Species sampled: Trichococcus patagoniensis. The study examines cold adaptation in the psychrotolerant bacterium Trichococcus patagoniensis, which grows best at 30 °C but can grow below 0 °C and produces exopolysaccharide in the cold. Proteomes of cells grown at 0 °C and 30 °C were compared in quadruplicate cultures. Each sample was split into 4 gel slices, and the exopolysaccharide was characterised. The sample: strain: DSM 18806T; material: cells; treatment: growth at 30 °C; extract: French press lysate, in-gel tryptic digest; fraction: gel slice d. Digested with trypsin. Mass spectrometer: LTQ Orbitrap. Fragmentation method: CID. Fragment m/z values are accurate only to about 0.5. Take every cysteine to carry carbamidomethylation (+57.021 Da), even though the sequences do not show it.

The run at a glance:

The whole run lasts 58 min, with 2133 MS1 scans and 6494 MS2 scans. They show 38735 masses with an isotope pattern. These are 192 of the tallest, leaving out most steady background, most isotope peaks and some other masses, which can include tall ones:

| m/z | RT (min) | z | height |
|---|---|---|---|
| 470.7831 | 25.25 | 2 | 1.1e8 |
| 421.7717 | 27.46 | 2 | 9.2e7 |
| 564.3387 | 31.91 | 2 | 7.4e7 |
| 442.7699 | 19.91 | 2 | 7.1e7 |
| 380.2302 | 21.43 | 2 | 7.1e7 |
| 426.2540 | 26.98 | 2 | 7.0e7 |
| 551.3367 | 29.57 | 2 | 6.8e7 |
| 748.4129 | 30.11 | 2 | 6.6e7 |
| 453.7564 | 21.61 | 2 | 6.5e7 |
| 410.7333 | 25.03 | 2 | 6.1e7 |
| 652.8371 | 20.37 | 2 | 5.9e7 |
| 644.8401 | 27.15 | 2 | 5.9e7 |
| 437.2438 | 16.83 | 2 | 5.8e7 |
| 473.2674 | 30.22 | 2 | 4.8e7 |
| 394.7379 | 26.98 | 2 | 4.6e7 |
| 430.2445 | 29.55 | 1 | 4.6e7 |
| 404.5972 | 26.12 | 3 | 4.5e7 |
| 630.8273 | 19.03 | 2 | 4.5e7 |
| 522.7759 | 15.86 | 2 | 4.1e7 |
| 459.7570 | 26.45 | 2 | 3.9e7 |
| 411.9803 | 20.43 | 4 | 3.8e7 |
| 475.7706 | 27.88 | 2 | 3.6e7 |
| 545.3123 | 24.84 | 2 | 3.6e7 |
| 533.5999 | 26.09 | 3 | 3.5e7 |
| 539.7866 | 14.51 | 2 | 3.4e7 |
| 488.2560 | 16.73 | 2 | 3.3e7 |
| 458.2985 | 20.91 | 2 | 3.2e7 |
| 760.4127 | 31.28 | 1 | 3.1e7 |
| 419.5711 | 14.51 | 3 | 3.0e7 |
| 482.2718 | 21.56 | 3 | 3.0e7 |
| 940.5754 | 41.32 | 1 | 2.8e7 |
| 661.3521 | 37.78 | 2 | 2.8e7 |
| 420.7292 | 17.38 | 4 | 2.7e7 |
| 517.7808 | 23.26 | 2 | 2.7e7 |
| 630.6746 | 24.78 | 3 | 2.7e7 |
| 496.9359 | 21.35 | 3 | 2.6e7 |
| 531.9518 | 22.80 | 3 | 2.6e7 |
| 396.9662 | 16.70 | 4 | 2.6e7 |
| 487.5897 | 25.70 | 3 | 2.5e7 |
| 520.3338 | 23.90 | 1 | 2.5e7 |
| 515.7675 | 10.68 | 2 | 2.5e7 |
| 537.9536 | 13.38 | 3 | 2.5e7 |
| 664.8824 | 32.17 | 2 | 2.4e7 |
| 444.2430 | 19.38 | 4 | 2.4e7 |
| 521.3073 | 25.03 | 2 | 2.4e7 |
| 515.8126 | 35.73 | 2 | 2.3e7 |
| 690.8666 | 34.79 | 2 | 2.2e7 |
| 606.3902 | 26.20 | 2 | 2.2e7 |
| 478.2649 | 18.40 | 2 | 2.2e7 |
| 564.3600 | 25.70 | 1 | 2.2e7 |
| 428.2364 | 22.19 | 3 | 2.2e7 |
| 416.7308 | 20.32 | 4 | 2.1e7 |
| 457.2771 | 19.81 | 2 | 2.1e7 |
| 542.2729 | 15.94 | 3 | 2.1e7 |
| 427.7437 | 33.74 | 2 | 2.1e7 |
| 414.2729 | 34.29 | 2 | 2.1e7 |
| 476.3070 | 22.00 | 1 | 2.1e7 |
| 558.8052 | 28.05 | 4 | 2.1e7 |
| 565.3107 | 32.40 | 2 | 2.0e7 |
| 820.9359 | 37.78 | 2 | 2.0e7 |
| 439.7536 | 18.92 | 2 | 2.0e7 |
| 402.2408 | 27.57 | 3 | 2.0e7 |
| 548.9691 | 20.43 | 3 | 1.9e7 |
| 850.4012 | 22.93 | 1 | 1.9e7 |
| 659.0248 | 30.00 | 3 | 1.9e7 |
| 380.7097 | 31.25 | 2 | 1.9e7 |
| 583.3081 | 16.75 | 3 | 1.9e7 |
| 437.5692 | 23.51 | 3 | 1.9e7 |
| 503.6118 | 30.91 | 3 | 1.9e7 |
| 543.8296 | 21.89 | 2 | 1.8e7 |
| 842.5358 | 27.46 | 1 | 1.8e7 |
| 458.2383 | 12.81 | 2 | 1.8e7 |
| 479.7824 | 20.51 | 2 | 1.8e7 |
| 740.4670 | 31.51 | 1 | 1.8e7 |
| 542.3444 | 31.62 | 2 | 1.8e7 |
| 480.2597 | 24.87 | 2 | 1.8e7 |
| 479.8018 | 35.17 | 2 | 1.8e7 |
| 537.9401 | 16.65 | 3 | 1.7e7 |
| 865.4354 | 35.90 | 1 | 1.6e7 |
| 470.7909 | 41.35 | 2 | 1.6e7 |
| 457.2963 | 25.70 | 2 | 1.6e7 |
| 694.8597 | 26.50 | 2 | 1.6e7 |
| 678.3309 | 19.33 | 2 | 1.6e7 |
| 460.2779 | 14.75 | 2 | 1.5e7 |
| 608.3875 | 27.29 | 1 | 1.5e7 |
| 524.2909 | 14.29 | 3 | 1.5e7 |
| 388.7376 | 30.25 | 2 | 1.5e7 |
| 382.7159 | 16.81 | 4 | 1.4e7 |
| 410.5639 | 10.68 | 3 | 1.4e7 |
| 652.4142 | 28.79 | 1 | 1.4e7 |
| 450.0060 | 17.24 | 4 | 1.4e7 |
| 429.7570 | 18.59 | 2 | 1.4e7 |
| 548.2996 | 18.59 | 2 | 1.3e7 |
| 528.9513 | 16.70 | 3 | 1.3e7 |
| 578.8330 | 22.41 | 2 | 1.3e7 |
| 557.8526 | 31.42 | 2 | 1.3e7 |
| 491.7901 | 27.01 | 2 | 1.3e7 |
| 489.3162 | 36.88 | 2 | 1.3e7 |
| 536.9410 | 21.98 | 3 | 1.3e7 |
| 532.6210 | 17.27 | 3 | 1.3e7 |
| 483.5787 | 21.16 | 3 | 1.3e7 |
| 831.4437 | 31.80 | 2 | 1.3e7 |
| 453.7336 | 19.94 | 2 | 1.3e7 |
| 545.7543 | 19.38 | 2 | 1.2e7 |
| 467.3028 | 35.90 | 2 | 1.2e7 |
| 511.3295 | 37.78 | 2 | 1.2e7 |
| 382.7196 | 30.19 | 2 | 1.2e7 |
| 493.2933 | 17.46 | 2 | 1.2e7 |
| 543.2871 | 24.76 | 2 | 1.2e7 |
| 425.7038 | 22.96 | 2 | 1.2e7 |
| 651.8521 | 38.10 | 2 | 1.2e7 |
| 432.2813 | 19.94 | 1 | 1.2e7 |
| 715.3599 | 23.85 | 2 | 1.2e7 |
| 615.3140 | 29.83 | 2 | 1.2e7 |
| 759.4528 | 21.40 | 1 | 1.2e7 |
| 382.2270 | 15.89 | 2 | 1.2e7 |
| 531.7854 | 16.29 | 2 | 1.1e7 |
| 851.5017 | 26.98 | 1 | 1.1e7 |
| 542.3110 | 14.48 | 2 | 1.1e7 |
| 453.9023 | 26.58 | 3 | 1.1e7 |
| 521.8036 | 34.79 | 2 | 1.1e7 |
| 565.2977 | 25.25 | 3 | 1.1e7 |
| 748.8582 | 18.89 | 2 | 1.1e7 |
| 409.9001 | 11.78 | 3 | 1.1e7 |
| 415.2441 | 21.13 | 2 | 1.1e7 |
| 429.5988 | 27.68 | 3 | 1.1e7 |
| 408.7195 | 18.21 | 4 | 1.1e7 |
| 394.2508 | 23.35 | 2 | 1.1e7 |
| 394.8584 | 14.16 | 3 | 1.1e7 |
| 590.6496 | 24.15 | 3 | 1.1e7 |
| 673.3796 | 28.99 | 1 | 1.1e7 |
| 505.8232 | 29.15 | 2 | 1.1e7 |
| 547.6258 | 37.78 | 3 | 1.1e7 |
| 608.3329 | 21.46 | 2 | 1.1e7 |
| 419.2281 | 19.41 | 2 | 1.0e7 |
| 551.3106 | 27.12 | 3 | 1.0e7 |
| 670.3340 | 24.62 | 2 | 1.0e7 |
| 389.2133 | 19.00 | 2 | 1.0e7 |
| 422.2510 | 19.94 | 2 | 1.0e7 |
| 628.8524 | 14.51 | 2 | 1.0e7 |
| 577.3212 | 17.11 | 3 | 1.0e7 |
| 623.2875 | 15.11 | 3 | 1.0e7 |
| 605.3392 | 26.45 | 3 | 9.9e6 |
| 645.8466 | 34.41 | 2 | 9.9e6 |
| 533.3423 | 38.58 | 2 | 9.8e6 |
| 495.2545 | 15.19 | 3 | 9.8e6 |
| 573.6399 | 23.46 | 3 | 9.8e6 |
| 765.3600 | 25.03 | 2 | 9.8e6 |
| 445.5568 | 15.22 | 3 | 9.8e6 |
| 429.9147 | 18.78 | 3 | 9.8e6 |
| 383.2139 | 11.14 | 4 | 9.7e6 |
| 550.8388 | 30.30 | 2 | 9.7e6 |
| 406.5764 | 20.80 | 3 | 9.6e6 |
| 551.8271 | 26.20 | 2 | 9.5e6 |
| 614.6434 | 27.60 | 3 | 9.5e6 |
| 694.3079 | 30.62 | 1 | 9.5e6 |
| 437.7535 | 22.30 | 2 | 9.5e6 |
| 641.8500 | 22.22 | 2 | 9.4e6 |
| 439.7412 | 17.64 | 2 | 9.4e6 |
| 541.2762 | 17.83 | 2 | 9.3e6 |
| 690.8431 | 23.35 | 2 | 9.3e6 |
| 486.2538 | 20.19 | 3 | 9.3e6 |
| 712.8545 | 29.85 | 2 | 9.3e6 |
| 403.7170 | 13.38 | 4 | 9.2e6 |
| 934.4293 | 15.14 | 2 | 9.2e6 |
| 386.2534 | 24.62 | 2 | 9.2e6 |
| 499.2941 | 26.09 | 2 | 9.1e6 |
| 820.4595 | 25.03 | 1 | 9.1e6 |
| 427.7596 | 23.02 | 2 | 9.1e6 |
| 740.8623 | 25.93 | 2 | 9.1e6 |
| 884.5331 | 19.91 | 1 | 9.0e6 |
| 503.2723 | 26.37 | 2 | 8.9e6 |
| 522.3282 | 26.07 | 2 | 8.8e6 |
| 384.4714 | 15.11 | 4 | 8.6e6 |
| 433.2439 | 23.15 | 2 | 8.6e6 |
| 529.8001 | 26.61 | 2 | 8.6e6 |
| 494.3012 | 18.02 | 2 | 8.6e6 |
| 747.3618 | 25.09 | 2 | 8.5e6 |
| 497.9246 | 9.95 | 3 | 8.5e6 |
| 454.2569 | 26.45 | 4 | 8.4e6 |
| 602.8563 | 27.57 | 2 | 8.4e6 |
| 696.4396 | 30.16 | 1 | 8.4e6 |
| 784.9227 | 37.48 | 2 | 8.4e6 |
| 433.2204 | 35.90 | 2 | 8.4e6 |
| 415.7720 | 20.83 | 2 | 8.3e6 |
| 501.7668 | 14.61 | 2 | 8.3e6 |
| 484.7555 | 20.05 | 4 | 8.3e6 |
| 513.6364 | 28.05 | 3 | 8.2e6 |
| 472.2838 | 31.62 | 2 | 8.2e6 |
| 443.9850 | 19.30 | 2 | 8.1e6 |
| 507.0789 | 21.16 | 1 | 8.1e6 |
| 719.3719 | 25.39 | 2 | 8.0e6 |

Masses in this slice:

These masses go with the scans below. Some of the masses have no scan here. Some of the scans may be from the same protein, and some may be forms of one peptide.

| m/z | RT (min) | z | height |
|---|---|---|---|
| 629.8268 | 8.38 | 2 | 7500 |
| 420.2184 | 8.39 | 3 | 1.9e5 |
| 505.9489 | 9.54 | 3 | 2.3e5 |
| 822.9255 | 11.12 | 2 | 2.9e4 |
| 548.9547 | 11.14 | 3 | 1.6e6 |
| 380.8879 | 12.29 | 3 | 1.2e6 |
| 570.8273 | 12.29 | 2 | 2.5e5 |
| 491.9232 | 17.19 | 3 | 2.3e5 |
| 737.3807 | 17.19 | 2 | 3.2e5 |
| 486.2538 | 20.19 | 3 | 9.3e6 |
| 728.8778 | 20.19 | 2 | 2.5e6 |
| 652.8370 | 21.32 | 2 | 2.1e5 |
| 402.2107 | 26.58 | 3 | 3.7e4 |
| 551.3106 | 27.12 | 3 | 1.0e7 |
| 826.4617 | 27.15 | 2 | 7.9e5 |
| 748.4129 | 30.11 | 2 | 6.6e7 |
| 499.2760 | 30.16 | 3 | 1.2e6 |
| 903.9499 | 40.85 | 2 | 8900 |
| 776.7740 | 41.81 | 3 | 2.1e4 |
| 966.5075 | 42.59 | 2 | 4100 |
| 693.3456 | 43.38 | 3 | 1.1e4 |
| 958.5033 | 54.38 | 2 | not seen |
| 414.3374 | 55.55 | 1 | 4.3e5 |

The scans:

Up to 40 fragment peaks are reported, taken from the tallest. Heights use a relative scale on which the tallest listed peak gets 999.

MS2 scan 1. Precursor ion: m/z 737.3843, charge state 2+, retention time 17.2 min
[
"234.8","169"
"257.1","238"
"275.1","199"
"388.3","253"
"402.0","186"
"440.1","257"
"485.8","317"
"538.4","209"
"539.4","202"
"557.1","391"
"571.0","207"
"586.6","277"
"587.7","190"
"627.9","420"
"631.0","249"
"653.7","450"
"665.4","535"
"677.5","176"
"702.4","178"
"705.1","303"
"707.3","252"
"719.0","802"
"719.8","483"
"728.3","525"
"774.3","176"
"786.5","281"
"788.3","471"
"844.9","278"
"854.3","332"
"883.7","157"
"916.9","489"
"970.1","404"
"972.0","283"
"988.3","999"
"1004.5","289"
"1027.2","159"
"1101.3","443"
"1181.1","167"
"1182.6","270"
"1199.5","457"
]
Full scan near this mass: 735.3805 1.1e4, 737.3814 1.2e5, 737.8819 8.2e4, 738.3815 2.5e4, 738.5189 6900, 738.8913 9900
Rank 1: EATAIAETNANIQK
Chance of being right: 99%
Other contenders: none
Protein: Uncharacterized protein YpmB (C8U37_10781, A0A2T5ILM2)
Matched peaks: 275.1: y2; 388.3: y3; 788.3: y7; 988.3: y9; 1101.3: y10; 586.6: y11²⁺; 557.1: b6; 972.0: b10; 1199.5: b12; 257.1: y2-H2O; 728.3: precursor-H2O²⁺

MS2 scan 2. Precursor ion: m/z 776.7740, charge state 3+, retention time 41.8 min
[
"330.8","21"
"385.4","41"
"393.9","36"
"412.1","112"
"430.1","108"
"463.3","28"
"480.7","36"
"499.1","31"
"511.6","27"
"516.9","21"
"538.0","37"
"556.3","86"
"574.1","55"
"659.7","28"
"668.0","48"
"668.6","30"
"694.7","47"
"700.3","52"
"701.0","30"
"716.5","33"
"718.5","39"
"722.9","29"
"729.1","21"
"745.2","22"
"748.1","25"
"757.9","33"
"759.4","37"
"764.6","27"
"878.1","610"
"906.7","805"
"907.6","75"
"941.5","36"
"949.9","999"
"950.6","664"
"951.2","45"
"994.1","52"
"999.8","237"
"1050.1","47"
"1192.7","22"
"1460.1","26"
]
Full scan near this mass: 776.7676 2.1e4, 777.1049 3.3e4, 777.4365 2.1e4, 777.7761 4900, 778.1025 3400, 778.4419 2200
Rank 1: TGATVSGPIPLPTERSLYTVIR
Chance of being right: 90%
Other contenders: none
Protein: Small ribosomal subunit protein uS10 (rpsJ, A0A2T5IPA1)
Matched peaks: 668.0: y11²⁺; 878.1: y15²⁺; 906.7: y16²⁺; 949.9: y17²⁺; 999.8: y18²⁺; 1050.1: y19²⁺; 430.1: b5; 516.9: b6; 574.1: b7; 1192.7: b13; 412.1: b5-H2O; 499.1: b6-H2O; 556.3: b7-H2O

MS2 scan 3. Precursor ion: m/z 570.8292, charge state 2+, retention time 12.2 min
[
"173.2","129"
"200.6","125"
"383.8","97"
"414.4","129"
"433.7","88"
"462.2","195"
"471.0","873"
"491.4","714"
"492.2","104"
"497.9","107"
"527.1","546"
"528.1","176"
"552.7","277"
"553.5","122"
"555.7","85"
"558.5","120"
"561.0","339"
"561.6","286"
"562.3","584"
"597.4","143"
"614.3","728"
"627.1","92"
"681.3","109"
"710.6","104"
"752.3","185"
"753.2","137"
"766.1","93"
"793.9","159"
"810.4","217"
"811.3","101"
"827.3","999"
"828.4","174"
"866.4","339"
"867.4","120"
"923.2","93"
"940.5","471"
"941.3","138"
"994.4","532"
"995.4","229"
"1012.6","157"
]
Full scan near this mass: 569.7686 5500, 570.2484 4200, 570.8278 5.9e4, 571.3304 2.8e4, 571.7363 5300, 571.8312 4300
Rank 1: SLIGRPQNQK
Chance of being right: 99%
Other contenders: none
Protein: Large ribosomal subunit protein uL30 (rpmD, A0A2T5IP65)
Matched peaks: 614.3: y5; 827.3: y7; 414.4: y7²⁺; 940.5: y8; 471.0: y8²⁺; 752.3: b7; 866.4: b8; 433.7: b8²⁺; 994.4: b9; 497.9: b9²⁺; 173.2: a2; 527.1: b5 or y9²⁺; 561.6: precursor-H2O²⁺; 828.4: y7+i; 867.4: b8+i; 941.3: y8+i; 995.4: b9+i

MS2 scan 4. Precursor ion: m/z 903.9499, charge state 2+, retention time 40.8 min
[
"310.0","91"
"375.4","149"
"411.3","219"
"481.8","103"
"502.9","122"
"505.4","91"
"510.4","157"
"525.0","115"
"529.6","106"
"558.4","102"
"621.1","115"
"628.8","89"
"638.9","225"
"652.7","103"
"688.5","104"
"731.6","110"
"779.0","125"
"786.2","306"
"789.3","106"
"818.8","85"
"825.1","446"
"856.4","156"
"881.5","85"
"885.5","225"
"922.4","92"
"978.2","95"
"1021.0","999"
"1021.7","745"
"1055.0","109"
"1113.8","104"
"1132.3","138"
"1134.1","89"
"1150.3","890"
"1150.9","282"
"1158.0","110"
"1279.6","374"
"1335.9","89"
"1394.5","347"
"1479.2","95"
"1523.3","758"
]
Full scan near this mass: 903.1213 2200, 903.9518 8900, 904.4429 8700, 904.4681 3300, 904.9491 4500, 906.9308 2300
Rank 1: LGIEDEEPVWEVTYK
Chance of being right: 99%
Other contenders: none
Protein: Uncharacterized protein YpmB (C8U37_10781, A0A2T5ILM2)
Matched peaks: 310.0: y2; 411.3: y3; 825.1: y6; 1021.0: y8; 1150.3: y9; 1279.6: y10; 1394.5: y11; 1523.3: y12; 818.8: y13²⁺; 786.2: b7; 621.1: y5-H2O; 1132.3: y9-H2O; 638.9: y5 or b6-H2O

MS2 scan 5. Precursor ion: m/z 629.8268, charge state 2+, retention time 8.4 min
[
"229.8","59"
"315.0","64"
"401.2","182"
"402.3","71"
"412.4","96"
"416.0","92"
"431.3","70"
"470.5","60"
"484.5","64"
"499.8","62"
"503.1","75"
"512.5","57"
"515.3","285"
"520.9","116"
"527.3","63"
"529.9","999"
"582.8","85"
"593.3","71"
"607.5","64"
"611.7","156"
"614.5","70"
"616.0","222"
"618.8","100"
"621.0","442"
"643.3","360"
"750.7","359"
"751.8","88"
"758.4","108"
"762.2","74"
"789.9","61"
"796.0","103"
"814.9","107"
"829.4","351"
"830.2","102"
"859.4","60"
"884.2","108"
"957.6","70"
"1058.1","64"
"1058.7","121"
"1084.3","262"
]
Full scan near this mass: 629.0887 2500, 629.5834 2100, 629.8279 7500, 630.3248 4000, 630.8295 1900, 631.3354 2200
Rank 1: SITQADKNPER
Chance of being right: 99%
Other contenders: none
Protein: Uncharacterized protein YpmB (C8U37_10781, A0A2T5ILM2)
Matched peaks: 401.2: y3; 515.3: y4; 643.3: y5; 758.4: y6; 829.4: y7; 957.6: y8; 1058.7: y9; 529.9: y9²⁺; 1084.3: b10; 520.9: y9-H2O²⁺; 412.4: b4-H2O; 621.0: precursor-H2O²⁺; 830.2: y7+i

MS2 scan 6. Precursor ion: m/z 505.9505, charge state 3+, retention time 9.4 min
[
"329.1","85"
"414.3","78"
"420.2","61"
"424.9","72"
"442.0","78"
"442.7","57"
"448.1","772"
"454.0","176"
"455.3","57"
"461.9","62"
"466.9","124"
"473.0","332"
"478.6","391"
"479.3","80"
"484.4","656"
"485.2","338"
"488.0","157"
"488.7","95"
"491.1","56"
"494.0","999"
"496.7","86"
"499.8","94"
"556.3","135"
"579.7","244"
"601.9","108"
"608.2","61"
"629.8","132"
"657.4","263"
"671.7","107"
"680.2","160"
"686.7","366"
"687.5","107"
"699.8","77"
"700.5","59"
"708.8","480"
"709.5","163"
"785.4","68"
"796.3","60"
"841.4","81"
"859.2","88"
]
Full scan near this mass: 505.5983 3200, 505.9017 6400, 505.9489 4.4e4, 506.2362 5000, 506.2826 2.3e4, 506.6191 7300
Rank 1: VGTM[+15.9949]TPKKPNSALR
Chance of being right: 99%
Other contenders: none
Protein: Small ribosomal subunit protein uS12 (rpsL, A0A2T5IPA5)
Matched peaks: 657.4: y6; 329.1: y6²⁺; 785.4: y7; 556.3: y10²⁺; 629.8: y11²⁺; 680.2: y12²⁺; 454.0: y12³⁺; 708.8: y13²⁺; 473.0: y13³⁺; 478.6: b9²⁺; 579.7: b11²⁺; 699.8: y13-H2O²⁺

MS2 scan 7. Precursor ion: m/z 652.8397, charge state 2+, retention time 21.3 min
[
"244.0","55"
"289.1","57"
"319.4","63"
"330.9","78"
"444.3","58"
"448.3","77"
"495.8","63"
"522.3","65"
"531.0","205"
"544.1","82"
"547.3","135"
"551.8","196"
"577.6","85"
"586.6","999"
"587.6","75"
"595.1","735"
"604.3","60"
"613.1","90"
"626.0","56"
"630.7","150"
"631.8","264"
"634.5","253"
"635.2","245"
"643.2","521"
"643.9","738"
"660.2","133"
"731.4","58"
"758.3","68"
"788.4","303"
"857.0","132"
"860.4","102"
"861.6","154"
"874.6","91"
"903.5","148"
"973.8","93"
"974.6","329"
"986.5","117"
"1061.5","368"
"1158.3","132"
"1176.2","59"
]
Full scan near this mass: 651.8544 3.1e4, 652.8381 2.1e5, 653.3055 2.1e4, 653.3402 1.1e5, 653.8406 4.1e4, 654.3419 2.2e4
Rank 1: DQSADKIVETAK
Chance of being right: 99%
Other contenders: none
Protein: Small ribosomal subunit protein uS10 (rpsJ, A0A2T5IPA1)
Matched peaks: 319.4: y3; 448.3: y4; 547.3: y5; 660.2: y6; 788.4: y7; 903.5: y8; 974.6: y9; 1061.5: y10; 595.1: y11²⁺; 244.0: b2; 758.3: b7; 986.5: b9; 1158.3: b11; 522.3: y10-H2O²⁺; 586.6: y11-H2O²⁺; 643.9: precursor-H2O²⁺

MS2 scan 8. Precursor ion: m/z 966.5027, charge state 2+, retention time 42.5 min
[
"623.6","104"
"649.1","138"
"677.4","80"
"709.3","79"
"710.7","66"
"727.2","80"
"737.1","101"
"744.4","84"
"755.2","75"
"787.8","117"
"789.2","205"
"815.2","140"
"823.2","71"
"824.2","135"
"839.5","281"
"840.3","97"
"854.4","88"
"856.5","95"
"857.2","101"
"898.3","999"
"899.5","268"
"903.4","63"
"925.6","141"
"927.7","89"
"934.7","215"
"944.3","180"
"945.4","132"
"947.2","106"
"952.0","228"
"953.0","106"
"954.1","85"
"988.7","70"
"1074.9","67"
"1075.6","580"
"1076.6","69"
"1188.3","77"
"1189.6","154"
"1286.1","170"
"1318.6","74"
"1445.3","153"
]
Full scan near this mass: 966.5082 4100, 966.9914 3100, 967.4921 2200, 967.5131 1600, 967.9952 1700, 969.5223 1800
Rank 1: SQSLAQELLPVM[+15.9949]DSLER
Chance of being right: 90%
Other contenders: none
Protein: Protein GrpE (grpE, A0A2T5ILN4)
Matched peaks: 1075.6: y9; 1188.3: y10; 1445.3: y12; 815.2: y14²⁺; 744.4: b7; 857.2: b8; 944.3: y8-H2O; 727.2: b7-NH3; 945.4: y8-H2O+i; 1076.6: y9+i

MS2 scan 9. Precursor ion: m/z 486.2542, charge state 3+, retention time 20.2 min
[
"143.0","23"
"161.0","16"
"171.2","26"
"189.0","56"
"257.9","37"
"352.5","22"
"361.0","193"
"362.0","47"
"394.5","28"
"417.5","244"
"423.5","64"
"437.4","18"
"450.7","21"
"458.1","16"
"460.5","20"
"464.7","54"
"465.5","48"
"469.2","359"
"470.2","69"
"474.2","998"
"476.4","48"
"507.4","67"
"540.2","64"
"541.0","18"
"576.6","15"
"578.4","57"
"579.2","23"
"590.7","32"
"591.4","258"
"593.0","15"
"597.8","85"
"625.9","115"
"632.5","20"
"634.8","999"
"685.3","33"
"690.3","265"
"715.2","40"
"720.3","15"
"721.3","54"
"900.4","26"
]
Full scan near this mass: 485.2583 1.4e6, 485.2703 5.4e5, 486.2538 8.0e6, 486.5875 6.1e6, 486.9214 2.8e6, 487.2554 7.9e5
Rank 1: STSPALGKGYNSFK
Chance of being right: 90%
Other contenders: none
Protein: Small ribosomal subunit protein uS12 (rpsL, A0A2T5IPA5)
Matched peaks: 715.2: y6; 900.4: y8; 450.7: y8²⁺; 507.4: y9²⁺; 591.4: y11²⁺; 634.8: y12²⁺; 685.3: y13²⁺; 189.0: b2; 625.9: y12-H2O²⁺

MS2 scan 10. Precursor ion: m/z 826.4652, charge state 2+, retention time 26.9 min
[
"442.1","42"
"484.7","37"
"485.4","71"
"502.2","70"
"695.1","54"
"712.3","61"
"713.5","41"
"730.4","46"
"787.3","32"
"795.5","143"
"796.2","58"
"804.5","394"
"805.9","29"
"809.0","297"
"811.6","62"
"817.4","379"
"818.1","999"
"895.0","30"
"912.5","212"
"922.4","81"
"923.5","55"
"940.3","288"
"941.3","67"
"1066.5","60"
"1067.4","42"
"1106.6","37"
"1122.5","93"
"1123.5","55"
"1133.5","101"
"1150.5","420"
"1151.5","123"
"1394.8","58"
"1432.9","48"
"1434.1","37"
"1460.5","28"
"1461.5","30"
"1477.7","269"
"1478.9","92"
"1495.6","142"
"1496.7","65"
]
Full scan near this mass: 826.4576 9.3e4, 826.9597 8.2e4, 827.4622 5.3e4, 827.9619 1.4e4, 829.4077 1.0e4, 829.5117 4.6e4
Rank 1: RTGATVSGPIPLPTER
Chance of being right: 90%
Other contenders: none
Protein: Small ribosomal subunit protein uS10 (rpsJ, A0A2T5IPA1)
Matched peaks: 502.2: y4; 1066.5: y10; 1394.8: y14; 1495.6: y15; 730.4: b8; 940.3: b10; 1150.5: b12; 1477.7: b15; 1133.5: b12-NH3; 912.5: a10; 922.4: y8 or b10-H2O; 817.4: precursor-H2O²⁺; 941.3: b10+i; 1067.4: y10+i; 1151.5: b12+i; 1478.9: b15+i; 1496.7: y15+i

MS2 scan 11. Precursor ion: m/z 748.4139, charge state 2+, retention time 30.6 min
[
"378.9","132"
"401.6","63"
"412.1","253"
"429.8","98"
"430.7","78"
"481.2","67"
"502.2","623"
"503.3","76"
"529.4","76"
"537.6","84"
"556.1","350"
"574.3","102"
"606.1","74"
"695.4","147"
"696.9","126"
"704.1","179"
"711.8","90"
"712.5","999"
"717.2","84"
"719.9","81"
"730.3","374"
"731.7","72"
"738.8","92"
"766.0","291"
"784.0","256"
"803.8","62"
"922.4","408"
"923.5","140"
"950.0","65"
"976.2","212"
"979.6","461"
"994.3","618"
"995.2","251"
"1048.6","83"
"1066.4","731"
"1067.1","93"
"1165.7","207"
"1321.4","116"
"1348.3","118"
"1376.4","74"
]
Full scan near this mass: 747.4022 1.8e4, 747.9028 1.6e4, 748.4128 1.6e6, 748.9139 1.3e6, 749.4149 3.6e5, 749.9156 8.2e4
Against scan 10, the neutral mass is about 156.10 Da lighter. Shared peaks include scan 10's y4 and y10. Moved by the same mass: scan 10's b8 to 574.3 (b7 here), b12 to 994.3 (b11 here), b15 to 1321.4 (b14 here).
Rank 1: TGATVSGPIPLPTER
Chance of being right: 99%
Other contenders: none
Protein: Small ribosomal subunit protein uS10 (rpsJ, A0A2T5IPA1)
Matched peaks: 502.2: y4; 712.5: y6; 922.4: y8; 979.6: y9; 1066.4: y10; 1165.7: y11; 574.3: b7; 994.3: b11; 1321.4: b14; 695.4: y6-NH3; 481.2: y9-H2O²⁺; 1048.6: y10-H2O; 412.1: b5-H2O; 556.1: b7-H2O; 503.3: y4+i; 923.5: y8+i; 995.2: b11+i

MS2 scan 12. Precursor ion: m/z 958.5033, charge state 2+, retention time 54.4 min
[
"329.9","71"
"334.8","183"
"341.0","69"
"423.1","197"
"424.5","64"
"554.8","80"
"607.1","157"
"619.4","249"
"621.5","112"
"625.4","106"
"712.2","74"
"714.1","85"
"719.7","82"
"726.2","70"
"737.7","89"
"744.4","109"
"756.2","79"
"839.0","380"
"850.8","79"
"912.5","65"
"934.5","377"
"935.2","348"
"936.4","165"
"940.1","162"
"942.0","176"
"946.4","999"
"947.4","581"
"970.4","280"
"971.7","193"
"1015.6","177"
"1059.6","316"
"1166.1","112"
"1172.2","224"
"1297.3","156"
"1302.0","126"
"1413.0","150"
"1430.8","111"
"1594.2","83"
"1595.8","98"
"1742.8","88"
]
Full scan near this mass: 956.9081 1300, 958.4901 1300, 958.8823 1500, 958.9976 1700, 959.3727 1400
Rank 1: SQSLAQELLPVMDSLER
Chance of being right: 90%
Other contenders: none
Protein: Protein GrpE (grpE, A0A2T5ILN4)
Matched peaks: 619.4: y5; 946.4: y8; 1059.6: y9; 850.8: y15²⁺; 744.4: b7; 970.4: b9; 726.2: b7-H2O; 1595.8: b15-NH3 or y14-H2O; 947.4: y8+i

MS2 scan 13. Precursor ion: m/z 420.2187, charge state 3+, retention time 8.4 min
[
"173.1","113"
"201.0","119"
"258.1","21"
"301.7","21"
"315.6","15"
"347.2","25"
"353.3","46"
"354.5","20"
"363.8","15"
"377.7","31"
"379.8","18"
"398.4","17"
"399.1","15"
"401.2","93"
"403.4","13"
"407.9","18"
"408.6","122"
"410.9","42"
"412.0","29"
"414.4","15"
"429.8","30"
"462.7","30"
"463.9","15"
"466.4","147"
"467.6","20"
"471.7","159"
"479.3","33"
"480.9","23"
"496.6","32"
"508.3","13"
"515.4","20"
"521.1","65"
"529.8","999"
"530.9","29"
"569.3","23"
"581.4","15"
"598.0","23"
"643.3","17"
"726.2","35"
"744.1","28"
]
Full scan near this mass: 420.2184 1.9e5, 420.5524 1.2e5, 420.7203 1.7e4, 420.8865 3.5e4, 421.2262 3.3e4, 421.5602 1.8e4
Rank 1: SITQADKNPER
Chance of being right: 99%
Other contenders: none
Protein: Uncharacterized protein YpmB (C8U37_10781, A0A2T5ILM2)
Matched peaks: 401.2: y3; 479.3: y8²⁺; 529.8: y9²⁺; 201.0: b2; 301.7: b3; 744.1: b7; 598.0: b6-H2O; 726.2: b7-H2O; 173.1: a2

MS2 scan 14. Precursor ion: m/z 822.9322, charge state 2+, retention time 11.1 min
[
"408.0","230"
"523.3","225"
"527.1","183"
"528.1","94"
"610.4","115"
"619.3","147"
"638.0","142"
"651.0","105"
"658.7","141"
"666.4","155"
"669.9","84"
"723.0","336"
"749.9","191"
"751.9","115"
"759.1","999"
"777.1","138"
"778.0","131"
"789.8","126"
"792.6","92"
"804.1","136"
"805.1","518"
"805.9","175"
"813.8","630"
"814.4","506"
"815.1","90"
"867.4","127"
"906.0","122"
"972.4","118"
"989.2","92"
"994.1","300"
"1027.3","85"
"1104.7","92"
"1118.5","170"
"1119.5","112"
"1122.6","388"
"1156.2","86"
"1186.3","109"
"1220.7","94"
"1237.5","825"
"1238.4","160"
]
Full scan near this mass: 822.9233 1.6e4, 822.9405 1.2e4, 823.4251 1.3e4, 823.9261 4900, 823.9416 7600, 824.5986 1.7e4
Against scan 3, this peptide measures about 504.21 Da heavier. Moved by the same mass, divided by the ion's charge: scan 3's b9²⁺ to 749.9 (b13²⁺ here), y5 to 1118.5 (y9 here), y7²⁺ to 666.4 (y11²⁺ here), y8²⁺ to 723.0 (y12²⁺ here).
Rank 1: SLIGRPQNQKDTCK
Chance of being right: 99%
Other contenders: none
Protein: Large ribosomal subunit protein uL30 (rpmD, A0A2T5IP65)
Matched peaks: 408.0: y3; 523.3: y4; 651.0: y5; 1118.5: y9; 638.0: y10²⁺; 666.4: y11²⁺; 723.0: y12²⁺; 527.1: b5; 1122.6: b10; 1237.5: b11; 619.3: b11²⁺; 669.9: b12²⁺; 749.9: b13²⁺; 813.8: precursor-H2O²⁺; 1119.5: y9+i; 1238.4: b11+i

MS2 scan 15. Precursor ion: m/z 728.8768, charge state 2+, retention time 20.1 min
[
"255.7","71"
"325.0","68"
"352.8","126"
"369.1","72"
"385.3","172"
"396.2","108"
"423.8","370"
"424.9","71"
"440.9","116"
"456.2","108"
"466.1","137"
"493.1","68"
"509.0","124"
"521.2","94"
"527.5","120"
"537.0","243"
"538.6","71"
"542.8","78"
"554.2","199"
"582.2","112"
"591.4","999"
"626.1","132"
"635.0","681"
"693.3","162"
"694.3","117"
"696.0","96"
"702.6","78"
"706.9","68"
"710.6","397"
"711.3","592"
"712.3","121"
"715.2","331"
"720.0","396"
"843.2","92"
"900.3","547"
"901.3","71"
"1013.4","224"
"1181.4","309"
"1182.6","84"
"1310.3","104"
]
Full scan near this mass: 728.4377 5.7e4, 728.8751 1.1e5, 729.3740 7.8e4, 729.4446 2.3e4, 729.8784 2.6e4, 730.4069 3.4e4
Same neutral mass as scan 9, in a different charge state and at about the same time. Shared peaks include scan 9's y6, y8, y11²⁺ and y12²⁺.
Rank 1: STSPALGKGYNSFK
Chance of being right: 99%
Other contenders: none
Protein: Small ribosomal subunit protein uS12 (rpsL, A0A2T5IPA5)
Matched peaks: 715.2: y6; 843.2: y7; 900.3: y8; 1013.4: y9; 542.8: y10²⁺; 1181.4: y11; 591.4: y11²⁺; 635.0: y12²⁺; 538.6: b11²⁺; 1310.3: b13; 582.2: b12²⁺ or y11-H2O²⁺; 720.0: precursor-H2O²⁺; 901.3: y8+i; 1182.6: y11+i

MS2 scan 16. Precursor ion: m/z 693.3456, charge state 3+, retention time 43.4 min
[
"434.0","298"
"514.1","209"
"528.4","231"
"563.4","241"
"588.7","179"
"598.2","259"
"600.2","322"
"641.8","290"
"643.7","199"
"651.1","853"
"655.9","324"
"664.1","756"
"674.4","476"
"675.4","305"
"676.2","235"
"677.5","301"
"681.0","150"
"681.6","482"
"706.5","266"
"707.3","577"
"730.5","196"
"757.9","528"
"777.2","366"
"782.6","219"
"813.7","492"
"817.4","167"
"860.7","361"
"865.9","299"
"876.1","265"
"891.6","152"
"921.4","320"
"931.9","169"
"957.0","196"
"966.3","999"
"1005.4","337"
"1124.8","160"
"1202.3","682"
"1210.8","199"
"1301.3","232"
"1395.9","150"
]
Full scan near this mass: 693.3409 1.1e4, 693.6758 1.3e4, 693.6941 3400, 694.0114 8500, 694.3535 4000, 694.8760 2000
Rank 1: DGGETTILNTAEVITESEAK
Chance of being right: 90%
Other contenders: none
Protein: Uncharacterized protein YpmB (C8U37_10781, A0A2T5ILM2)
Matched peaks: 434.0: y4; 664.1: y6; 777.2: y7; 876.1: y8; 1005.4: y9; 860.7: y16²⁺; 1202.3: b12; 1301.3: b13; 651.1: b13²⁺; 757.9: b15²⁺; 966.3: b19²⁺; 813.7: b16-H2O²⁺

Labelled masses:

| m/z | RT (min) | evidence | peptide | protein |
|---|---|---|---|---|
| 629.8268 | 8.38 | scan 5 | SITQADKNPER | Uncharacterized protein YpmB (A0A2T5ILM2) |
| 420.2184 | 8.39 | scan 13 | SITQADKNPER | Uncharacterized protein YpmB (A0A2T5ILM2) |
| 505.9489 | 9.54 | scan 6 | VGTM[+15.9949]TPKKPNSALR | rpsL |
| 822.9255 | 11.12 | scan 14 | SLIGRPQNQKDTCK | rpmD |
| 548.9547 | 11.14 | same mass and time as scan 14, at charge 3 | SLIGRPQNQKDTCK | rpmD |
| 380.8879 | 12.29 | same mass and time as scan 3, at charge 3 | SLIGRPQNQK | rpmD |
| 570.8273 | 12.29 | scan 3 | SLIGRPQNQK | rpmD |
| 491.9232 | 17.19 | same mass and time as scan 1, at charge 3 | EATAIAETNANIQK | Uncharacterized protein YpmB (A0A2T5ILM2) |
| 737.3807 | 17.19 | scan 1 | EATAIAETNANIQK | Uncharacterized protein YpmB (A0A2T5ILM2) |
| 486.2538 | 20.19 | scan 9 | STSPALGKGYNSFK | rpsL |
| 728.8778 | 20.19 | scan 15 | STSPALGKGYNSFK | rpsL |
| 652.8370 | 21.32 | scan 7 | DQSADKIVETAK | rpsJ |
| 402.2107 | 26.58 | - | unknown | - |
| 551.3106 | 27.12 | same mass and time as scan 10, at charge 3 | RTGATVSGPIPLPTER | rpsJ |
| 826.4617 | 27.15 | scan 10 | RTGATVSGPIPLPTER | rpsJ |
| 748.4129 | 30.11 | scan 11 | TGATVSGPIPLPTER | rpsJ |
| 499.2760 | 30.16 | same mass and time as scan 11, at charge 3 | TGATVSGPIPLPTER | rpsJ |
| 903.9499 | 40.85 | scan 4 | LGIEDEEPVWEVTYK | Uncharacterized protein YpmB (A0A2T5ILM2) |
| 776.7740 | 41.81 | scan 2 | TGATVSGPIPLPTERSLYTVIR | rpsJ |
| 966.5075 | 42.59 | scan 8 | SQSLAQELLPVM[+15.9949]DSLER | grpE |
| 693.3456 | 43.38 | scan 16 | DGGETTILNTAEVITESEAK | Uncharacterized protein YpmB (A0A2T5ILM2) |
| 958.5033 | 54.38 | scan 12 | SQSLAQELLPVMDSLER | grpE |
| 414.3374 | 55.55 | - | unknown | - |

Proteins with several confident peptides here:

- Scans 1, 4, 5, 13 and 16: 4 peptides of Uncharacterized protein YpmB (C8U37_10781, A0A2T5ILM2). These scans cover residues 37-50, 83-113 and 119-133 of its 158 residues.
- Scans 2, 7, 10 and 11: 4 peptides of Small ribosomal subunit protein uS10 (rpsJ, A0A2T5IPA1). These scans cover residues 19-53 of its 102 residues.
- Scans 3 and 14: 2 peptides of Large ribosomal subunit protein uL30 (rpmD, A0A2T5IP65). These scans cover residues 11-24 of its 60 residues.
- Scans 6, 9 and 15: 2 peptides of Small ribosomal subunit protein uS12 (rpsL, A0A2T5IPA5). These scans cover residues 19-32 and 50-63 of its 138 residues.